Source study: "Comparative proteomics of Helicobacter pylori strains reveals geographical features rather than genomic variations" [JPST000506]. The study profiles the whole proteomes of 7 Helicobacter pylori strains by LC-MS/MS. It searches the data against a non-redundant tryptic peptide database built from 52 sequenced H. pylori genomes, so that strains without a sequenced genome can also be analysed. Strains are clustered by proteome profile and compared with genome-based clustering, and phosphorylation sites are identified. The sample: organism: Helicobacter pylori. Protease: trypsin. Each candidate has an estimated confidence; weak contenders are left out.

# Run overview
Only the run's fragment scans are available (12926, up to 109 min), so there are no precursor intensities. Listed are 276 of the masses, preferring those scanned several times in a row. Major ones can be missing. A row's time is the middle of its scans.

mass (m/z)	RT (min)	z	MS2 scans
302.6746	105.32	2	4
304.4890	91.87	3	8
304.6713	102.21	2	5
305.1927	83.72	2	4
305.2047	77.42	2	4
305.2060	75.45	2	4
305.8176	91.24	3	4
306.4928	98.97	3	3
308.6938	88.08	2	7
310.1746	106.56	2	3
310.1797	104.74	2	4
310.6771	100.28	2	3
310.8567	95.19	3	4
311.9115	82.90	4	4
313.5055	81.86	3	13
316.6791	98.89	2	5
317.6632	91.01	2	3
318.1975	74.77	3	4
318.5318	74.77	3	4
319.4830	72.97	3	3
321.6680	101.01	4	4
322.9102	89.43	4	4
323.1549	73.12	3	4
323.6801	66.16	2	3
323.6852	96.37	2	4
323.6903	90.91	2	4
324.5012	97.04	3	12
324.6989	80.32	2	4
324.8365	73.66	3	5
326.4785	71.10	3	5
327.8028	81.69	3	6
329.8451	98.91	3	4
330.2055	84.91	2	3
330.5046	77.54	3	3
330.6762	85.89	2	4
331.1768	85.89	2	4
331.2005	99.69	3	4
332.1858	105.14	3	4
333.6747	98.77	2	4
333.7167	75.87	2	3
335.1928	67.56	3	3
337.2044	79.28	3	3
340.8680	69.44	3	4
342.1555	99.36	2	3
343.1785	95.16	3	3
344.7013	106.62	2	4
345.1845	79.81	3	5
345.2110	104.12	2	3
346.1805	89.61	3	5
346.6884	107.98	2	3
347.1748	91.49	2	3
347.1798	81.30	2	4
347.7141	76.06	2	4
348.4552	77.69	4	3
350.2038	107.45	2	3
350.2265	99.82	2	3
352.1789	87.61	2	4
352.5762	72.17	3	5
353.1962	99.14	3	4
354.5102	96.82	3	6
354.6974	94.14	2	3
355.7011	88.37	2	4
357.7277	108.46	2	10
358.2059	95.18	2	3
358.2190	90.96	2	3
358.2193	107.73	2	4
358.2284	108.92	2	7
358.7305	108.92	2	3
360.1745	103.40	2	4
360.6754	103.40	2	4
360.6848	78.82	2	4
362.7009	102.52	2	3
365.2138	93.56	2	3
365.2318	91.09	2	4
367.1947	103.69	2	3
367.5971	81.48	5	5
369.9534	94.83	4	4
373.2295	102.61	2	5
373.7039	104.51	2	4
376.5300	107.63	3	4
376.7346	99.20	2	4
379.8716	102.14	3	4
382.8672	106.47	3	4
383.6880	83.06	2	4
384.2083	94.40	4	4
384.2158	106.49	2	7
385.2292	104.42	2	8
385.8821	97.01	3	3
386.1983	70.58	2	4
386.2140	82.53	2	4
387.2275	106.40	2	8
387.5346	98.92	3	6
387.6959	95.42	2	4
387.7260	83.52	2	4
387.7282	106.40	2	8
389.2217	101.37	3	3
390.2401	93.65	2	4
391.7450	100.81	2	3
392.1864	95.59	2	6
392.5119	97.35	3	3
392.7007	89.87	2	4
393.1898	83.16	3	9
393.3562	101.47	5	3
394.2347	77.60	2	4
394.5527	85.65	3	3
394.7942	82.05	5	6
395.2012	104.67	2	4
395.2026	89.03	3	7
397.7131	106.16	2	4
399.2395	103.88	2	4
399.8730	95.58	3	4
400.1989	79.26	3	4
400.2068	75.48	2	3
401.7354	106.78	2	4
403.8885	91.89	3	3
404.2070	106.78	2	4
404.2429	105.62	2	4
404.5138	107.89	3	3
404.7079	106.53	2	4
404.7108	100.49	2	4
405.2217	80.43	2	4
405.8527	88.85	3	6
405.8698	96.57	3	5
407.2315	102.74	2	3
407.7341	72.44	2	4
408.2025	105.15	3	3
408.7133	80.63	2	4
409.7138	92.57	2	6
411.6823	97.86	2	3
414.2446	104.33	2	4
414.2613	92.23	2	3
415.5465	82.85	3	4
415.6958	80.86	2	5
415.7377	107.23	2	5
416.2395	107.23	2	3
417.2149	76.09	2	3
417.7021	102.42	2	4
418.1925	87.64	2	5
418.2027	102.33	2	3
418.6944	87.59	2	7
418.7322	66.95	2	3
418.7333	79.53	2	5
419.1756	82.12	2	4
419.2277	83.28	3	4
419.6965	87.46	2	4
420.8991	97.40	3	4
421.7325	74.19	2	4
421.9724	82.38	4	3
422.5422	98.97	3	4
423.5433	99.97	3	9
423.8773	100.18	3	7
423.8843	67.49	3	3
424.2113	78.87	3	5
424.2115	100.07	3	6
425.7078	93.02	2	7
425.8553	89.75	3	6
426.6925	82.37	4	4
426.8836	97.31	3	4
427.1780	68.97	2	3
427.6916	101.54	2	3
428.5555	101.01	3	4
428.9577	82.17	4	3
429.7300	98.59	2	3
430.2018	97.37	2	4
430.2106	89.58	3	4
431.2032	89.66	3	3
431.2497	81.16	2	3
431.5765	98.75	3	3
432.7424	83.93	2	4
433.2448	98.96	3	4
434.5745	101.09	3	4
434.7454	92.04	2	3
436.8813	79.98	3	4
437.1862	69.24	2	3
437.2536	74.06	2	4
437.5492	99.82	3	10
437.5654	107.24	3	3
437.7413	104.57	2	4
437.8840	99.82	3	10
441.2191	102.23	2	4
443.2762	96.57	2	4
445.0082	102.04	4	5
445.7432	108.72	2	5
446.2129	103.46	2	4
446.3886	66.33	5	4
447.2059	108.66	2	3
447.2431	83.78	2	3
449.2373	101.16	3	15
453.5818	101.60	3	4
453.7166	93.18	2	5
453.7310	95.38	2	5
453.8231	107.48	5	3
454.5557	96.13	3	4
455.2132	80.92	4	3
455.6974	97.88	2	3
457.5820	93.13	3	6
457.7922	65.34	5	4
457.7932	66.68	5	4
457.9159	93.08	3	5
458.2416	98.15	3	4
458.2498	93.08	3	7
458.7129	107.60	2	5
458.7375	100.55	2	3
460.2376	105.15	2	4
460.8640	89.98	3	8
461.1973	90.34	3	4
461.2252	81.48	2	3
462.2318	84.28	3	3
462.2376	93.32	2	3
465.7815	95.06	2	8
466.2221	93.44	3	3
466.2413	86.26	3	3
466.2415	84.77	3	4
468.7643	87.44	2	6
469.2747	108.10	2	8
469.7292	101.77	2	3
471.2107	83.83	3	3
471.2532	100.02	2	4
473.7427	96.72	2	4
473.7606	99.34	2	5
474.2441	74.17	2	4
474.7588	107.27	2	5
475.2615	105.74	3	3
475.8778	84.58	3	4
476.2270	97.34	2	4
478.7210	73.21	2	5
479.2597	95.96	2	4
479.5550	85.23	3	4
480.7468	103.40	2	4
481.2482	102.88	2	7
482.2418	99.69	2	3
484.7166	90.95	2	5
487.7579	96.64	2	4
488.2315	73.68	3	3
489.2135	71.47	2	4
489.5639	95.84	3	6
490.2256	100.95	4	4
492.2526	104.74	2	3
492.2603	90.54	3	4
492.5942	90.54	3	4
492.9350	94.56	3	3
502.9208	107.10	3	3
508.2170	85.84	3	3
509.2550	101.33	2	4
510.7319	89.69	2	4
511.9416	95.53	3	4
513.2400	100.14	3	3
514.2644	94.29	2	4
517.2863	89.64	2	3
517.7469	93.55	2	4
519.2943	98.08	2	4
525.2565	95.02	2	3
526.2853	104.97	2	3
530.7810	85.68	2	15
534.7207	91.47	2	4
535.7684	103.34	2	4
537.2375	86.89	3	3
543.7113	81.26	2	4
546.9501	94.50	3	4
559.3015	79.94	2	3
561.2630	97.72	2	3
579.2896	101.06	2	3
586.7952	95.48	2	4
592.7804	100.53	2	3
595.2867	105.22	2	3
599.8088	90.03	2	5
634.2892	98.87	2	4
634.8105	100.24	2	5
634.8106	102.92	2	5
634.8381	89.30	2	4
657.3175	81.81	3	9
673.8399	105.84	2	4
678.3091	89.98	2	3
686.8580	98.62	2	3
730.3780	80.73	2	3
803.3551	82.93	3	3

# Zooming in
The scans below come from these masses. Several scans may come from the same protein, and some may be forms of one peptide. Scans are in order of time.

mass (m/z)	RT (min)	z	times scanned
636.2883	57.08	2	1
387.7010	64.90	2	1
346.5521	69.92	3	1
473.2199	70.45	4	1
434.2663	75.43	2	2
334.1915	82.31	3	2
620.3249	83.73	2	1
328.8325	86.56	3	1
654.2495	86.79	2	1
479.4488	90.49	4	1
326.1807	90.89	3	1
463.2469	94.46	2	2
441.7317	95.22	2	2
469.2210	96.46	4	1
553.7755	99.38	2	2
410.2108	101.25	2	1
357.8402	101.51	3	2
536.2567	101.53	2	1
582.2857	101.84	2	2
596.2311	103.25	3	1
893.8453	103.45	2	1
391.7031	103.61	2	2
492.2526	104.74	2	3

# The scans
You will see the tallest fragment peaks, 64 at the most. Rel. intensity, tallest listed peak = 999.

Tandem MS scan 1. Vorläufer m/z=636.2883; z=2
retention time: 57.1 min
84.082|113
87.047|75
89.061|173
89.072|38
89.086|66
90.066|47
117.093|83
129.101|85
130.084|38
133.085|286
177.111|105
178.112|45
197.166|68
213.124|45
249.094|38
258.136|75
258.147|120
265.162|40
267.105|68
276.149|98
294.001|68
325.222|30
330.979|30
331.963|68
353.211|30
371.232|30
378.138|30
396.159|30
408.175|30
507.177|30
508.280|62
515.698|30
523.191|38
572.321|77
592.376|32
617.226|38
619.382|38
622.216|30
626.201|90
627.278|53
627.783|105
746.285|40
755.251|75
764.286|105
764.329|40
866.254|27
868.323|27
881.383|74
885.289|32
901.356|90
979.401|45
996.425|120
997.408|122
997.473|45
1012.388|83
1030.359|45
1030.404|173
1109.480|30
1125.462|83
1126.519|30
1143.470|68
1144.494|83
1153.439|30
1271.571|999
Sequences that fit:
1) KIEHEEDDEK (confident)
Source protein: Lipoprotein (F7218_02860, A0A7K1NZE9)
Explained peaks:
276.149	y2
764.286	y6
901.356	y7
1030.404	y8
515.698	y8^2
1143.470	y9
371.232	b3
508.280	b4
881.383	b7
996.425	b8
1125.462	b9
129.101	y1-H2O
130.084	y1-NH3
258.147	y2-H2O
617.226	y5-H2O
746.285	y6-H2O
1012.388	y8-H2O
507.177	y8-NH3^2
353.211	b3-H2O
979.401	b8-NH3
627.278	precursor-H2O^2
627.783	precursor-NH3^2
1271.571	precursor

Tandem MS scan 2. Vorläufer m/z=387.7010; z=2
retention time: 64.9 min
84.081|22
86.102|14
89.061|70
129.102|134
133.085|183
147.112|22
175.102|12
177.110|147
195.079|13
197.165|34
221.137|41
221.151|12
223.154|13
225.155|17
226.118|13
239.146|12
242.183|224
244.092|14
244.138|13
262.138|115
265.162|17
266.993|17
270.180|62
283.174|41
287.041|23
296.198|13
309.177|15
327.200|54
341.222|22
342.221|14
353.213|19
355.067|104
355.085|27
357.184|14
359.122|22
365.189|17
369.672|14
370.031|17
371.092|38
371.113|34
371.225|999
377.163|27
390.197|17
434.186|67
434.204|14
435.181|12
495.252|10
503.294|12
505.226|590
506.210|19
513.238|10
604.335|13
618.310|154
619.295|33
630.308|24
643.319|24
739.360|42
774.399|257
Sequences that fit:
1) [Carbamidomethyl]-VIAGDDK (probable)
Source protein: Large ribosomal subunit protein uL24 (rplX, P56049)
Explained peaks:
147.112	y1
262.138	y2
377.163	y3
434.186	y4
505.226	y5
618.310	y6
270.180	b2
341.222	b3
495.252	b5-H2O
129.102	a1
242.183	a2
774.399	precursor
244.092	int(AGD)
84.081	K-NH3 immonium

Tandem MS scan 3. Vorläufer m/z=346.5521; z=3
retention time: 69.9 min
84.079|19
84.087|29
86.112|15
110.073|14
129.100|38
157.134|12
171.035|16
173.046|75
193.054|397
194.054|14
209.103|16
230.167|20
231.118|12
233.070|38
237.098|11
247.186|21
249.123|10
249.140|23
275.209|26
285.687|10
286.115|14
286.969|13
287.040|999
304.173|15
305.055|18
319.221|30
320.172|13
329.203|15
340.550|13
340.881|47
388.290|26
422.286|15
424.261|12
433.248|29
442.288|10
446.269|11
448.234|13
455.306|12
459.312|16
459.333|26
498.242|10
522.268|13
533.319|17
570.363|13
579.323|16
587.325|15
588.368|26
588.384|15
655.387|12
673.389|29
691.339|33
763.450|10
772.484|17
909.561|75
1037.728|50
Sequences that fit:
1) KHALEALKK (confident)
Source protein: 2-oxoglutarate-acceptor oxidoreductase subunitOorC (HPATCC43504_00788, A0AAD1DCR5)
Explained peaks:
275.209	y2
388.290	y3
459.333	y4
230.167	y4^2
588.368	y5
772.484	y7
909.561	y8
579.323	b5
763.450	b7
446.269	b8^2
129.100	y1-H2O
570.363	y5-H2O
285.687	y5-H2O^2
320.172	b3-NH3
433.248	b4-NH3
340.550	precursor-H2O^3
340.881	precursor-NH3^3
84.079	K-NH3 immonium
110.073	H immonium

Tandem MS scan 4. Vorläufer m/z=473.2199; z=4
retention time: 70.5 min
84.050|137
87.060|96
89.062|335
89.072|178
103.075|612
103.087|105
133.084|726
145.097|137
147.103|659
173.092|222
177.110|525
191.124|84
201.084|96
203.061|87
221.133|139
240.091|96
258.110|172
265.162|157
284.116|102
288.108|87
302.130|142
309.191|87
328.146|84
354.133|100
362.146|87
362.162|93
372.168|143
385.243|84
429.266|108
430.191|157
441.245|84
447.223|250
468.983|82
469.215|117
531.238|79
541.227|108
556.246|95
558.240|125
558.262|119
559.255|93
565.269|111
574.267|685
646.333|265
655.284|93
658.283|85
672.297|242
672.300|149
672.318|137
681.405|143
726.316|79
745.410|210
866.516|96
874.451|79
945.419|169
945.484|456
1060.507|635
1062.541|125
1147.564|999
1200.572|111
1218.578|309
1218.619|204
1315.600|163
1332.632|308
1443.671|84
Sequences that fit:
1) TAEQQNASDAEVSHM[Oxidation]KK (confident)
Source protein: DUF465 domain-containing protein (AA973_05620, A0A024C2Q9)
Explained peaks:
646.333	y5
745.410	y6
874.451	y7
945.484	y8
1060.507	y9
1147.564	y10
574.267	y10^2
1218.578	y11
1332.632	y12
173.092	b2
302.130	b3
430.191	b4
558.262	b5
672.297	b6
681.405	y6-CH4SO
565.269	y10-H2O^2
1200.572	y11-H2O
1315.600	y12-NH3
1443.671	y13-NH3
541.227	b5-NH3
726.316	b7-NH3
145.097	a2
258.110	int(EQ)

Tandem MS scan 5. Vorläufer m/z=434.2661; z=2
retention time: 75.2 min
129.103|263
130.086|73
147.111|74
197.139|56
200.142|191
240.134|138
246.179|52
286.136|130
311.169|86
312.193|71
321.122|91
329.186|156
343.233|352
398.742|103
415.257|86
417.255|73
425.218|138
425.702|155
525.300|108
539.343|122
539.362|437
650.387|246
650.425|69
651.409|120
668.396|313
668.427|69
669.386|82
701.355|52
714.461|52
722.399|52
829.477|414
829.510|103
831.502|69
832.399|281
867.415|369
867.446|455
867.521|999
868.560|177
Sequences that fit:
1) AKEPVPVK (confident)
Source protein: a variant or close relative of RNA polymerase sigma factor RpoD (rpoD, P55993)
Explained peaks:
147.111	y1
246.179	y2
343.233	y3
539.362	y5
668.396	y6
398.742	y7^2
200.142	b2
329.186	b3
525.300	b5
129.103	y1-H2O
130.086	y1-NH3
650.387	y6-H2O
311.169	b3-H2O
867.521	precursor

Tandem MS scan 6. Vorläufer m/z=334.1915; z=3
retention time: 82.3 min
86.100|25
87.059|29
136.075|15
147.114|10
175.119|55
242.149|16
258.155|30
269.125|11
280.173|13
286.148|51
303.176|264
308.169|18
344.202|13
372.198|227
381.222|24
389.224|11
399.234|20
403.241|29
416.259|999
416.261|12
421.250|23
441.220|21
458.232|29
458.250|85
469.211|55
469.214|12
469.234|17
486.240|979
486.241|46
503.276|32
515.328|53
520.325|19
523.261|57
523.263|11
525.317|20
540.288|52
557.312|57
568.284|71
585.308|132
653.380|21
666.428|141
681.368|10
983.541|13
Sequences that fit:
1) RTNNVLQR (confident)
Source protein: Lipoprotein (F7218_02860, A0A7K1NZE9)
Explained peaks:
175.119	y1
303.176	y2
416.261	y3
515.328	y4
258.155	b2
372.198	b3
486.241	b4
585.308	b5
286.148	y2-NH3
399.234	y3-NH3
469.214	b4-NH3
568.284	b5-NH3
681.368	b6-NH3
344.202	a3
557.312	a5

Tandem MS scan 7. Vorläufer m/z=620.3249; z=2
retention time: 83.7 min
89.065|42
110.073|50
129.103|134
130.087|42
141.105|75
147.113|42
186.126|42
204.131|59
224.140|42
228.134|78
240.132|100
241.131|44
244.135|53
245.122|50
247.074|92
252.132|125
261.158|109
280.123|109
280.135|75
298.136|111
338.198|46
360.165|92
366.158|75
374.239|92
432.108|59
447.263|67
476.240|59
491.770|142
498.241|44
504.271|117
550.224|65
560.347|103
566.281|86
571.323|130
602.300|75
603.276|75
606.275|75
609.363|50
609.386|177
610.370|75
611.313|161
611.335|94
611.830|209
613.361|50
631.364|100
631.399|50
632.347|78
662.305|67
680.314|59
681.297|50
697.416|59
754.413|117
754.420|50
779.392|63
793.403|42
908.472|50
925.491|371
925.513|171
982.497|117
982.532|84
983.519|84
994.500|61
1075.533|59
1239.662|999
Sequences that fit:
1) EKPMH[Carbamidomethyl]ISNVK (possible)
2) [Carbamidomethyl]-EKPMHISNVK (unlikely)
3) EK[Carbamidomethyl]PMHISNVK (unlikely)
The peaks do not settle the modification site.
Source protein: Large ribosomal subunit protein uL24 (rplX, P56049), if the peptide is right
Explained peaks for the first candidate:
147.113	y1
447.263	y4
560.347	y5
754.420	y6
982.497	y8
491.770	y8^2
680.314	b5
793.403	b6
129.103	y1-H2O
130.087	y1-NH3
240.132	b2-H2O
662.305	b5-H2O
1075.533	b9-H2O
611.335	precursor-H2O^2
1239.662	precursor
110.073	H immonium

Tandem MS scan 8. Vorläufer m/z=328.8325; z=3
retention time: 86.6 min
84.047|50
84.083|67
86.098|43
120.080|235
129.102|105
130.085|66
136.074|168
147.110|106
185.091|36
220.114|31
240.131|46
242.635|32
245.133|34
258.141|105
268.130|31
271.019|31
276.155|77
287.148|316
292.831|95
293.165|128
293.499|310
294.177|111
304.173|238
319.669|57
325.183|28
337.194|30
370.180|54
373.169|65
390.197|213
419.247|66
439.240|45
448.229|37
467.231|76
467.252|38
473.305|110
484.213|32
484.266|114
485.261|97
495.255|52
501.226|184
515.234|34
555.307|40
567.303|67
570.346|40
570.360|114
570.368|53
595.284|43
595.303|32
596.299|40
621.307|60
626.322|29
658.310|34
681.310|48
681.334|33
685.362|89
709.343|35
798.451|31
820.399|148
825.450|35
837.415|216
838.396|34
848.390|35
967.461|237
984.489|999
Sequences that fit:
1) FRYQNEK (confident)
Source protein: Translation initiation factor IF-3 (infC, P55973)
Explained peaks:
147.110	y1
276.155	y2
390.197	y3
681.310	y5
837.415	y6
304.173	b2
467.231	b3
595.303	b4
709.343	b5
838.396	b6
129.102	y1-H2O
130.085	y1-NH3
258.141	y2-H2O
373.169	y3-NH3
501.226	y4-NH3
820.399	y6-NH3
287.148	b2-NH3
439.240	a3
567.303	a4
984.489	precursor
448.229	int(RYQ)
120.080	F immonium
136.074	Y immonium

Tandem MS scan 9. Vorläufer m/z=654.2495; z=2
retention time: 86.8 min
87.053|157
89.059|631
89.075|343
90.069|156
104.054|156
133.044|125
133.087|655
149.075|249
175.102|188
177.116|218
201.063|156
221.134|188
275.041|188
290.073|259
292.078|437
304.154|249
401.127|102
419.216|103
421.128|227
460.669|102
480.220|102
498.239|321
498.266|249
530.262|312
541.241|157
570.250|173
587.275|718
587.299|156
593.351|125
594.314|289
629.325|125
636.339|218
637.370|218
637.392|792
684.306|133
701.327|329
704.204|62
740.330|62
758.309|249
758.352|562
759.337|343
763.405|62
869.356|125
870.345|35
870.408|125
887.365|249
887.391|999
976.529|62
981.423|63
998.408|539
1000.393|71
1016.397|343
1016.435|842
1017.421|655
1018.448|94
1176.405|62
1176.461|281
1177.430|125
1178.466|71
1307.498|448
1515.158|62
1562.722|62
Sequences that fit:
1) MC[Carbamidomethyl]EEGNGPEER (confident)
Source protein: Outer membrane beta-barrel protein (HGK51_07025, A0ABD7CEH1)
Explained peaks:
530.262	y4
587.275	y5
701.327	y6
758.352	y7
887.391	y8
1016.435	y9
1176.461	y10
292.078	b2
421.128	b3
570.250	y5-NH3
684.306	y6-NH3
740.330	y7-H2O
870.345	y8-NH3
998.408	y9-H2O
704.204	b6-NH3
104.054	M immonium
133.044	C(cam) immonium

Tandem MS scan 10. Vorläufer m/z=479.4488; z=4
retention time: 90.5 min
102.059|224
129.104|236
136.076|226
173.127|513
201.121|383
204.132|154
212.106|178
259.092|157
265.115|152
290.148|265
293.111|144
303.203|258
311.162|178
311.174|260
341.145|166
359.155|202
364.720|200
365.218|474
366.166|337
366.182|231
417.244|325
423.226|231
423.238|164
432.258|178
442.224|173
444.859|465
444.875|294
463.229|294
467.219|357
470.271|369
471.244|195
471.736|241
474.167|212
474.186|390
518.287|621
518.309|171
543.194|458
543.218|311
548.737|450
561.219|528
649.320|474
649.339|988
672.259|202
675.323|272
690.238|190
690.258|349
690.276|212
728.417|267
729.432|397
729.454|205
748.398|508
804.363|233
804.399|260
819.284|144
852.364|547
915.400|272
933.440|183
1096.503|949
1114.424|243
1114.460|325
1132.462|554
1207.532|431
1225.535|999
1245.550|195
Sequences that fit:
1) KDDDSEEYEENEERK (confident)
Source protein: a variant or close relative of RNA polymerase sigma factor RpoD (rpoD, P55993)
Explained peaks:
432.258	y3
804.399	y6
933.440	y7
467.219	y7^2
1096.503	y8
366.166	y8^3
1225.535	y9
359.155	b3
474.186	b4
561.219	b5
690.258	b6
819.284	b7
129.104	y1-H2O
915.400	y7-H2O
1207.532	y9-H2O
341.145	b3-H2O
543.194	b5-H2O
672.259	b6-H2O
136.076	Y immonium

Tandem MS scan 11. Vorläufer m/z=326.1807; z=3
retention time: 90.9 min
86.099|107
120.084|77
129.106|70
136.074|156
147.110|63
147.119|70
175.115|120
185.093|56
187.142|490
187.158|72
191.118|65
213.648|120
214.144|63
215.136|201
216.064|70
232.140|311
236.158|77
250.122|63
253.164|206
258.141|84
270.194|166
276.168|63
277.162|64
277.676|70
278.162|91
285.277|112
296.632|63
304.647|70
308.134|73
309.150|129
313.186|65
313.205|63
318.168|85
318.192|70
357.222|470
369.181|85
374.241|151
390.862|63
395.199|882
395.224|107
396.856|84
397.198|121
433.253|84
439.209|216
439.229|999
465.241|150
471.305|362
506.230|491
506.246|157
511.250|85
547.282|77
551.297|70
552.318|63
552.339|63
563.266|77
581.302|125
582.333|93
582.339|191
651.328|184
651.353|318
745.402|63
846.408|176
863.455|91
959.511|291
Sequences that fit:
1) LRSPQYGR (confident)
Source protein: RNA polymerase sigma factor RpoD (rpoD, P55993)
Explained peaks:
175.115	y1
232.140	y2
395.199	y3
863.455	y7
270.194	b2
357.222	b3
582.333	b5
745.402	b6
506.230	y4-NH3
846.408	y7-NH3
253.164	b2-NH3
86.099	L/I immonium
136.074	Y immonium

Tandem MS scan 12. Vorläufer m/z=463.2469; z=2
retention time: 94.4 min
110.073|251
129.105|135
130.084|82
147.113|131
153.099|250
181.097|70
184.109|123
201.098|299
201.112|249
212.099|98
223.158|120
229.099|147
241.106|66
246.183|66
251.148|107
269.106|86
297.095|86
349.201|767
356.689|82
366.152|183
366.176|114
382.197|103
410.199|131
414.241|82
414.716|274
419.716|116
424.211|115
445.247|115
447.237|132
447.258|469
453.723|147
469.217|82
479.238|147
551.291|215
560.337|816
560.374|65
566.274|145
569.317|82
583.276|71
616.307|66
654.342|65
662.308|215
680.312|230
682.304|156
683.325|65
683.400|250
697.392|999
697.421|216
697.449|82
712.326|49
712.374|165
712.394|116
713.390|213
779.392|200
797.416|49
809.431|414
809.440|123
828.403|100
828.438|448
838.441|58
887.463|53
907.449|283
Sequences that fit:
1) PMHISNVK (confident)
Source protein: Large ribosomal subunit protein uL24 (rplX, P56049)
Explained peaks:
147.113	y1
246.183	y2
447.258	y4
560.337	y5
697.392	y6
349.201	y6^2
828.438	y7
414.716	y7^2
229.099	b2
366.152	b3
479.238	b4
566.274	b5
680.312	b6
779.392	b7
130.084	y1-NH3
662.308	b6-H2O
251.148	int(HI)
269.106	int(MH)
469.217	int(MHIS)
110.073	H immonium

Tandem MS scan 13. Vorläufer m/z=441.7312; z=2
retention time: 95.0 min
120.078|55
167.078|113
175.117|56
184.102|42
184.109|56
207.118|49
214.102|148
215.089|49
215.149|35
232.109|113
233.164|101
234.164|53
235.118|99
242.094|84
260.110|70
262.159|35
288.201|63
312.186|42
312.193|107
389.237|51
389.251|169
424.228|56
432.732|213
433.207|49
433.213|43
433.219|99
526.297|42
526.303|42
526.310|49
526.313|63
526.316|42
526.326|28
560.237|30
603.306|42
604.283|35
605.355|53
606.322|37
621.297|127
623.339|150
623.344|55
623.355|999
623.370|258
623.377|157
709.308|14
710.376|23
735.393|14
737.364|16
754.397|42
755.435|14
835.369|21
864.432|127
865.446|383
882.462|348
Sequences that fit:
1) QMPHTLR (confident)
Source protein: Glutamine synthetase (glnA, P94845)
Explained peaks:
175.117	y1
288.201	y2
389.251	y3
526.310	y4
623.355	y5
312.186	y5^2
754.397	y6
260.110	b2
605.355	y5-H2O
737.364	y6-NH3
242.094	b2-H2O
232.109	a2
432.732	precursor-H2O^2
433.219	precursor-NH3^2
882.462	precursor

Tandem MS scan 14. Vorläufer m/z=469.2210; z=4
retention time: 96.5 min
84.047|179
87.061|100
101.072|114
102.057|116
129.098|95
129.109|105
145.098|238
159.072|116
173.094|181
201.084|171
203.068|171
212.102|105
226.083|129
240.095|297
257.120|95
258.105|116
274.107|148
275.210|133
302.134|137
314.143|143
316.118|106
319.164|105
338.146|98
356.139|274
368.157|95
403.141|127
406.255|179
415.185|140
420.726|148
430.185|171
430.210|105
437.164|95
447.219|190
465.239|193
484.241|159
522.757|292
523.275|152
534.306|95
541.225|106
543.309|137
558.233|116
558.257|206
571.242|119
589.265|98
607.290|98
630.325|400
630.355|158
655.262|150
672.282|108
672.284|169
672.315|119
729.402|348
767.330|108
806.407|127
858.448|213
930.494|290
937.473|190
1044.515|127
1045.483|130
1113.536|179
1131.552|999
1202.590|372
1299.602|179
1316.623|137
Relative to scan 4, the neutral mass is about 16.00 Da lighter. Shared peaks include scan 4's b2, b3, b4, b5 and b6. Shifted by that mass: that scan's y6 to 729.402, y7 to 858.448, y9 to 1044.515, y10 to 1131.552, y11 to 1202.590.
Sequences that fit:
1) TAEQQNASDAEVSHMKK (confident)
Source protein: DUF465 domain-containing protein (AA973_05620, A0A024C2Q9)
Explained peaks:
275.210	y2
406.255	y3
543.309	y4
729.402	y6
858.448	y7
465.239	y8^2
1044.515	y9
522.757	y9^2
1131.552	y10
1202.590	y11
1316.623	y12
173.094	b2
302.134	b3
430.185	b4
558.257	b5
672.284	b6
420.726	y7-H2O^2
1113.536	y10-H2O
1299.602	y12-NH3
541.225	b5-NH3
655.262	b6-NH3
145.098	a2
203.068	int(SD)
314.143	int(QNA)
356.139	int(SHM)
415.185	int(DAEV)
101.072	Q immonium

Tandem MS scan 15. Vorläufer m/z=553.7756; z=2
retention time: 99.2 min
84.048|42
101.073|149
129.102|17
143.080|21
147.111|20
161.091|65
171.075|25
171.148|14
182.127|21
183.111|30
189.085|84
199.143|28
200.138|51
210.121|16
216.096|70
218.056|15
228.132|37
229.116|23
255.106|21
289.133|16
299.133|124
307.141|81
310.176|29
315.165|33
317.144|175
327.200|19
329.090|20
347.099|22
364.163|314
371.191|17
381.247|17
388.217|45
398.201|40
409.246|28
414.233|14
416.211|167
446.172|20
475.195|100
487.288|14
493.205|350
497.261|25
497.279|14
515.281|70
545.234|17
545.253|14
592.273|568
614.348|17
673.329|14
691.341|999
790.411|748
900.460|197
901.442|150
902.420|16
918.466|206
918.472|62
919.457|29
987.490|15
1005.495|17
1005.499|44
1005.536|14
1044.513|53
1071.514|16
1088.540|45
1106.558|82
Sequences that fit:
1) TSQVVVEGC[Carbamidomethyl]K (confident)
Source protein: Large ribosomal subunit protein uL24 (rplX, P56049)
Explained peaks:
147.111	y1
307.141	y2
364.163	y3
493.205	y4
592.273	y5
691.341	y6
790.411	y7
918.472	y8
1005.499	y9
189.085	b2
317.144	b3
416.211	b4
515.281	b5
614.348	b6
129.102	y1-H2O
289.133	y2-H2O
475.195	y4-H2O
673.329	y6-H2O
900.460	y8-H2O
901.442	y8-NH3
987.490	y9-H2O
171.075	b2-H2O
299.133	b3-H2O
398.201	b4-H2O
161.091	a2
388.217	a4
487.288	a5
171.148	int(VV-CO)
199.143	int(VV)
200.138	int(QV-CO)
216.096	int(SQ)
228.132	int(QV)
229.116	int(VE)
315.165	int(SQV)
327.200	int(QVV)
329.090	int(EGC[Carbamidomethyl]-H2O)
347.099	int(EGC[Carbamidomethyl])
414.233	int(SQVV)
446.172	int(VEGC[Carbamidomethyl])

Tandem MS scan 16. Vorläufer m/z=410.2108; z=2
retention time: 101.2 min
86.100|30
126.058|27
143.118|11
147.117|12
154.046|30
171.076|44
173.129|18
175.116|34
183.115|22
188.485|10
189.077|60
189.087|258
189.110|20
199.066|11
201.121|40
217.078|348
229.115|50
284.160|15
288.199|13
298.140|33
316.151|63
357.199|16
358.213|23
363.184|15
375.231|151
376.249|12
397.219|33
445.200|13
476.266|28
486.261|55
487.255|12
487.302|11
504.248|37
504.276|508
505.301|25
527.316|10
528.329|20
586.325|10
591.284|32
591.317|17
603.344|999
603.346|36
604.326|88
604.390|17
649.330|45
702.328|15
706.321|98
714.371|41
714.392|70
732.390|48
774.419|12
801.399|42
Sequences that fit:
1) SEVESIR (confident)
Source protein: DUF177 domain-containing protein (HGK51_01040, A0ABD7CBK0)
Explained peaks:
175.116	y1
288.199	y2
375.231	y3
504.276	y4
603.346	y5
732.390	y6
217.078	b2
316.151	b3
445.200	b4
358.213	y3-NH3
486.261	y4-H2O
487.255	y4-NH3
586.325	y5-NH3
714.371	y6-H2O
298.140	b3-H2O
189.087	a2
173.129	int(SI-CO)
201.121	int(SI)

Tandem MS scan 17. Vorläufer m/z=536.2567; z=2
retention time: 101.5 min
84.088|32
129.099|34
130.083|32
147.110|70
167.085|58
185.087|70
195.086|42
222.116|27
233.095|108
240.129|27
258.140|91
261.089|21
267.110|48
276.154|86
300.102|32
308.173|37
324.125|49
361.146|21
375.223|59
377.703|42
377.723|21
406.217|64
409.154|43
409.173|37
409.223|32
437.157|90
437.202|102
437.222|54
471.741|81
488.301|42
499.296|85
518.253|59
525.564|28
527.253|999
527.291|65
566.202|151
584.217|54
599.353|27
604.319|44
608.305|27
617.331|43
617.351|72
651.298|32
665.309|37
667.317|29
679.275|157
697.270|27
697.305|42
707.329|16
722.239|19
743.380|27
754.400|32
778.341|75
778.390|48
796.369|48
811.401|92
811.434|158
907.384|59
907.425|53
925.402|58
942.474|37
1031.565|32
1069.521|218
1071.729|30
Sequences that fit:
1) EMGHEIVEK (confident)
Source protein: Glutamyl-tRNA(Gln) amidotransferase subunit A (gatA, P56114)
Explained peaks:
147.110	y1
276.154	y2
375.223	y3
488.301	y4
617.351	y5
754.400	y6
377.703	y6^2
811.434	y7
406.217	y7^2
942.474	y8
471.741	y8^2
261.089	b2
584.217	b5
697.305	b6
796.369	b7
925.402	b8
300.102	b3-H2O
437.157	b4-H2O
566.202	b5-H2O
679.275	b6-H2O
778.341	b7-H2O
907.384	b8-H2O
233.095	a2
527.253	precursor-H2O^2
195.086	int(GH)
267.110	int(HE)

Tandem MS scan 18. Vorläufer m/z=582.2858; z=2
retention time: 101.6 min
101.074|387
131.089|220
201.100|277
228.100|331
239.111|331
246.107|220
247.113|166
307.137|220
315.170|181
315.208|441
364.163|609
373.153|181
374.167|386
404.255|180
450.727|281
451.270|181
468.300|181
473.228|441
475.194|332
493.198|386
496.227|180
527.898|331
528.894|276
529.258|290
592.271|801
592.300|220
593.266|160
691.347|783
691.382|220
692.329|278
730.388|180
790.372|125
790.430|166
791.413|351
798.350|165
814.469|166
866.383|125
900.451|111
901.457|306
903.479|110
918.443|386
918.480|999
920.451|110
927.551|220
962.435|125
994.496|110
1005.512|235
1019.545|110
Compared with scan 15, the neutral mass is about 57.02 Da heavier. Shared peaks include scan 15's y2, y3, y4, y5, y6, y8 and y9. Moved by the same mass: scan 15's b2 to 246.107, b3 to 374.167, b4 to 473.228.
Sequences that fit:
1) [Carbamidomethyl]-TSQVVVEGC[Carbamidomethyl]K (probable)
Source protein: Large ribosomal subunit protein uL24 (rplX, P56049)
Explained peaks:
307.137	y2
364.163	y3
493.198	y4
592.271	y5
691.347	y6
918.480	y8
1005.512	y9
246.107	b2
374.167	b3
473.228	b4
475.194	y4-H2O
900.451	y8-H2O
901.457	y8-NH3
450.727	y8-H2O^2
228.100	b2-H2O

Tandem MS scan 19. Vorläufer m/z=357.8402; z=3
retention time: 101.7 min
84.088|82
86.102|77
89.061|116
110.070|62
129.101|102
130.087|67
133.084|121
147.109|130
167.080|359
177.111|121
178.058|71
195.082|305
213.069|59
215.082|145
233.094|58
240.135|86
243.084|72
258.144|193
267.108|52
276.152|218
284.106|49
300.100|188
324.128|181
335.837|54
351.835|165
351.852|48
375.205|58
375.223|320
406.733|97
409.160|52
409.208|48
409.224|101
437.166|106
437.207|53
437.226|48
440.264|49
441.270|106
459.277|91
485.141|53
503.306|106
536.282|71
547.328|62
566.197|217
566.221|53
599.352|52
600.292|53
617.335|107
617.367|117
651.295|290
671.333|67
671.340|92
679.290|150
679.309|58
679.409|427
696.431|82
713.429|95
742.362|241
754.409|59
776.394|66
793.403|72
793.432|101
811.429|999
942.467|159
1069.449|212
Same neutral mass as scan 17, in a different charge state and at about the same time. The peaks in common include that scan's y2, y3, y6, y7 and y8.
Sequences that fit:
1) EMGHEIVEK (confident)
Source protein: Glutamyl-tRNA(Gln) amidotransferase subunit A (gatA, P56114)
Explained peaks:
276.152	y2
375.223	y3
754.409	y6
811.429	y7
942.467	y8
129.101	y1-H2O
130.087	y1-NH3
258.144	y2-H2O
300.100	b3-H2O
566.197	b5-H2O
679.290	b6-H2O
233.094	a2
351.835	precursor-H2O^3
324.128	int(GHE)
110.070	H immonium

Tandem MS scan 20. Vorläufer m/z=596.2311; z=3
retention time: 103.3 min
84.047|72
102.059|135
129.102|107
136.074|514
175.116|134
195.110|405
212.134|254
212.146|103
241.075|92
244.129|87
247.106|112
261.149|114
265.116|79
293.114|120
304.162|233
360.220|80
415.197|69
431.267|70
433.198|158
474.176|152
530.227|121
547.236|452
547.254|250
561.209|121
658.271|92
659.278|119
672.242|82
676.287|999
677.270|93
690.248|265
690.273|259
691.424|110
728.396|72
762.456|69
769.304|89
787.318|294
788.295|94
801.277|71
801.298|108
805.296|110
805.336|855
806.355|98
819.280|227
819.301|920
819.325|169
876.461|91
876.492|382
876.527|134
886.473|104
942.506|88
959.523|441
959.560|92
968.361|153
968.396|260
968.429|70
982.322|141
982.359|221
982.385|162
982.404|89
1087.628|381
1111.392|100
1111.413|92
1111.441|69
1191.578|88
Relative to scan 10, the neutral mass is about 128.09 Da lighter. Recurring here: scan 10's b4, b5, b6 and b7. Shifted by that mass: scan 10's y3 to 304.162 (y2 here), y7 to 805.336 (y6 here), y8 to 968.396 (y7 here).
Sequences that fit:
1) KDDDSEEYEENEER (confident)
Source protein: a variant or close relative of RNA polymerase sigma factor RpoD (rpoD, P55993)
Explained peaks:
175.116	y1
304.162	y2
433.198	y3
547.254	y4
676.287	y5
805.336	y6
968.396	y7
244.129	b2
474.176	b4
561.209	b5
690.248	b6
819.301	b7
982.359	b8
1111.413	b9
415.197	y3-H2O
530.227	y4-NH3
658.271	y5-H2O
787.318	y6-H2O
788.295	y6-NH3
672.242	b6-H2O
801.298	b7-H2O
265.116	int(EY-CO)
293.114	int(EY)
136.074	Y immonium

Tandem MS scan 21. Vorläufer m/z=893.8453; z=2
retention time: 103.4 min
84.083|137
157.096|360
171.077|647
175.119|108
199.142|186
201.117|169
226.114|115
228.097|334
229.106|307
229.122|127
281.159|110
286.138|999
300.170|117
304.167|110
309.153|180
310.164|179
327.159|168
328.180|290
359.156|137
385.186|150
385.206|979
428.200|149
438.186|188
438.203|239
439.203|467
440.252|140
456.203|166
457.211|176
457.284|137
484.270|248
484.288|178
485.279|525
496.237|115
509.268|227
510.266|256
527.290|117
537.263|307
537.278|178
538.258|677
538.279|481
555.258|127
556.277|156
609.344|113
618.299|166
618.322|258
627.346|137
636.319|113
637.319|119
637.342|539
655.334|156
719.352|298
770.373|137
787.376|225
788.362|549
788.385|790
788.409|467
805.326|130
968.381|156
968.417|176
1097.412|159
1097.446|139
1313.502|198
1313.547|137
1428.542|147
The same neutral mass as scan 20, at another charge and at about the same time. Recurring here: that scan's y1, y2, y6 and y7.
Sequences that fit:
1) KDDDSEEYEENEER (probable)
Source protein: a variant or close relative of RNA polymerase sigma factor RpoD (rpoD, P55993)
Explained peaks:
175.119	y1
304.167	y2
805.326	y6
968.381	y7
1097.446	y8
1313.502	y10
1428.542	y11
359.156	b3

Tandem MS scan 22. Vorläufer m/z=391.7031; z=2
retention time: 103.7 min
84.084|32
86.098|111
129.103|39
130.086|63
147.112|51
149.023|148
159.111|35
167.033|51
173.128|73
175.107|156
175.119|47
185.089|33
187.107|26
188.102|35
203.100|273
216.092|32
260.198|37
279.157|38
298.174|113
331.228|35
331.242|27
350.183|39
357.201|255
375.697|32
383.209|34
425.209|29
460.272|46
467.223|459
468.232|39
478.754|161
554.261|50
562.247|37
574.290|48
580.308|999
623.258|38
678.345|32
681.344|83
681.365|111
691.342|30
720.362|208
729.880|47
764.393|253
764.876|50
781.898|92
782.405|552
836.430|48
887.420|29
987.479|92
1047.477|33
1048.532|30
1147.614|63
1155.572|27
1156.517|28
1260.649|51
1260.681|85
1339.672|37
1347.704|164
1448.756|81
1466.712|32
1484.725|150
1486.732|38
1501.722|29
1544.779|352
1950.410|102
Sequences that fit: no reliable match

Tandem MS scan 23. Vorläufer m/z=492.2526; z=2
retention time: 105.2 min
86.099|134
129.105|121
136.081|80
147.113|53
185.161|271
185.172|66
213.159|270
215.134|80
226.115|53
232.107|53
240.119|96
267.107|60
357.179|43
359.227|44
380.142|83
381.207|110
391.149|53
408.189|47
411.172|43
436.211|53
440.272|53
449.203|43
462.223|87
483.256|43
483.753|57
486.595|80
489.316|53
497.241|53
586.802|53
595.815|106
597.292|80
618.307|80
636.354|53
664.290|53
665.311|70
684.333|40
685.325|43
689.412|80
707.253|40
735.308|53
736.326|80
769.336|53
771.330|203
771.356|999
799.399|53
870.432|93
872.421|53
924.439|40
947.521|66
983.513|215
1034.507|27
Sequences that fit:
1) LVSSSEYAK (confident)
Source protein: RNA polymerase sigma factor RpoD (rpoD, P55993)
Explained peaks:
147.113	y1
381.207	y3
597.292	y5
684.333	y6
771.356	y7
870.432	y8
213.159	b2
483.256	precursor-H2O^2
483.753	precursor-NH3^2
983.513	precursor
391.149	int(SSSE)
86.099	L/I immonium

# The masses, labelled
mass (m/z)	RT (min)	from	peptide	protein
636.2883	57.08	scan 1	KIEHEEDDEK	Lipoprotein (A0A7K1NZE9)
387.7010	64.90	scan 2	[Carbamidomethyl]-VIAGDDK	rplX
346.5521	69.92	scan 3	KHALEALKK	2-oxoglutarate-acceptor oxidoreductase subunitOorC (A0AAD1DCR5)
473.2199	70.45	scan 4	TAEQQNASDAEVSHM[Oxidation]KK	DUF465 domain-containing protein (A0A024C2Q9)
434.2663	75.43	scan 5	AKEPVPVK	a variant or close relative of rpoD
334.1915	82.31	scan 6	RTNNVLQR	Lipoprotein (A0A7K1NZE9)
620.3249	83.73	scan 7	EKPMH[Carbamidomethyl]ISNVK (uncertain)	rplX, if the peptide is right
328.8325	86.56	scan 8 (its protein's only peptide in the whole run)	FRYQNEK	infC (rests on one peptide)
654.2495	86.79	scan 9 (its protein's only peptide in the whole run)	MC[Carbamidomethyl]EEGNGPEER	Outer membrane beta-barrel protein (A0ABD7CEH1) (rests on one peptide)
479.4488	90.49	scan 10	KDDDSEEYEENEERK	a variant or close relative of rpoD
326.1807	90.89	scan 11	LRSPQYGR	rpoD
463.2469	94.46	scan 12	PMHISNVK	rplX
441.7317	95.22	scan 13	QMPHTLR	glnA
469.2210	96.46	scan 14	TAEQQNASDAEVSHMKK	DUF465 domain-containing protein (A0A024C2Q9)
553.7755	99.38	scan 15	TSQVVVEGC[Carbamidomethyl]K	rplX
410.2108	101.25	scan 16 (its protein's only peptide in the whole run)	SEVESIR	DUF177 domain-containing protein (A0ABD7CBK0) (rests on one peptide)
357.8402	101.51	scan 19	EMGHEIVEK	gatA
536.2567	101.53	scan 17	EMGHEIVEK	gatA
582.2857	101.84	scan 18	[Carbamidomethyl]-TSQVVVEGC[Carbamidomethyl]K	rplX
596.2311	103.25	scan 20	KDDDSEEYEENEER	a variant or close relative of rpoD
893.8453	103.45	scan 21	KDDDSEEYEENEER	a variant or close relative of rpoD
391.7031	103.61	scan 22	no label	-
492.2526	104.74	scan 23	LVSSSEYAK	rpoD

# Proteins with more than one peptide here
- Scans 1 and 6: 2 peptides of Lipoprotein (F7218_02860, A0A7K1NZE9). These scans cover residues 53-62 and 91-98 of its 114 residues.
- Scans 2, 12, 15 and 18: 3 peptides of Large ribosomal subunit protein uL24 (rplX, P56049). These scans cover residues 13-19, 32-41 and 64-71 of its 73 residues. Scan 7 may belong here too.
- Scans 5, 10, 11, 20, 21 and 23: 5 peptides of RNA polymerase sigma factor RpoD (rpoD, P55993) or of its close relatives.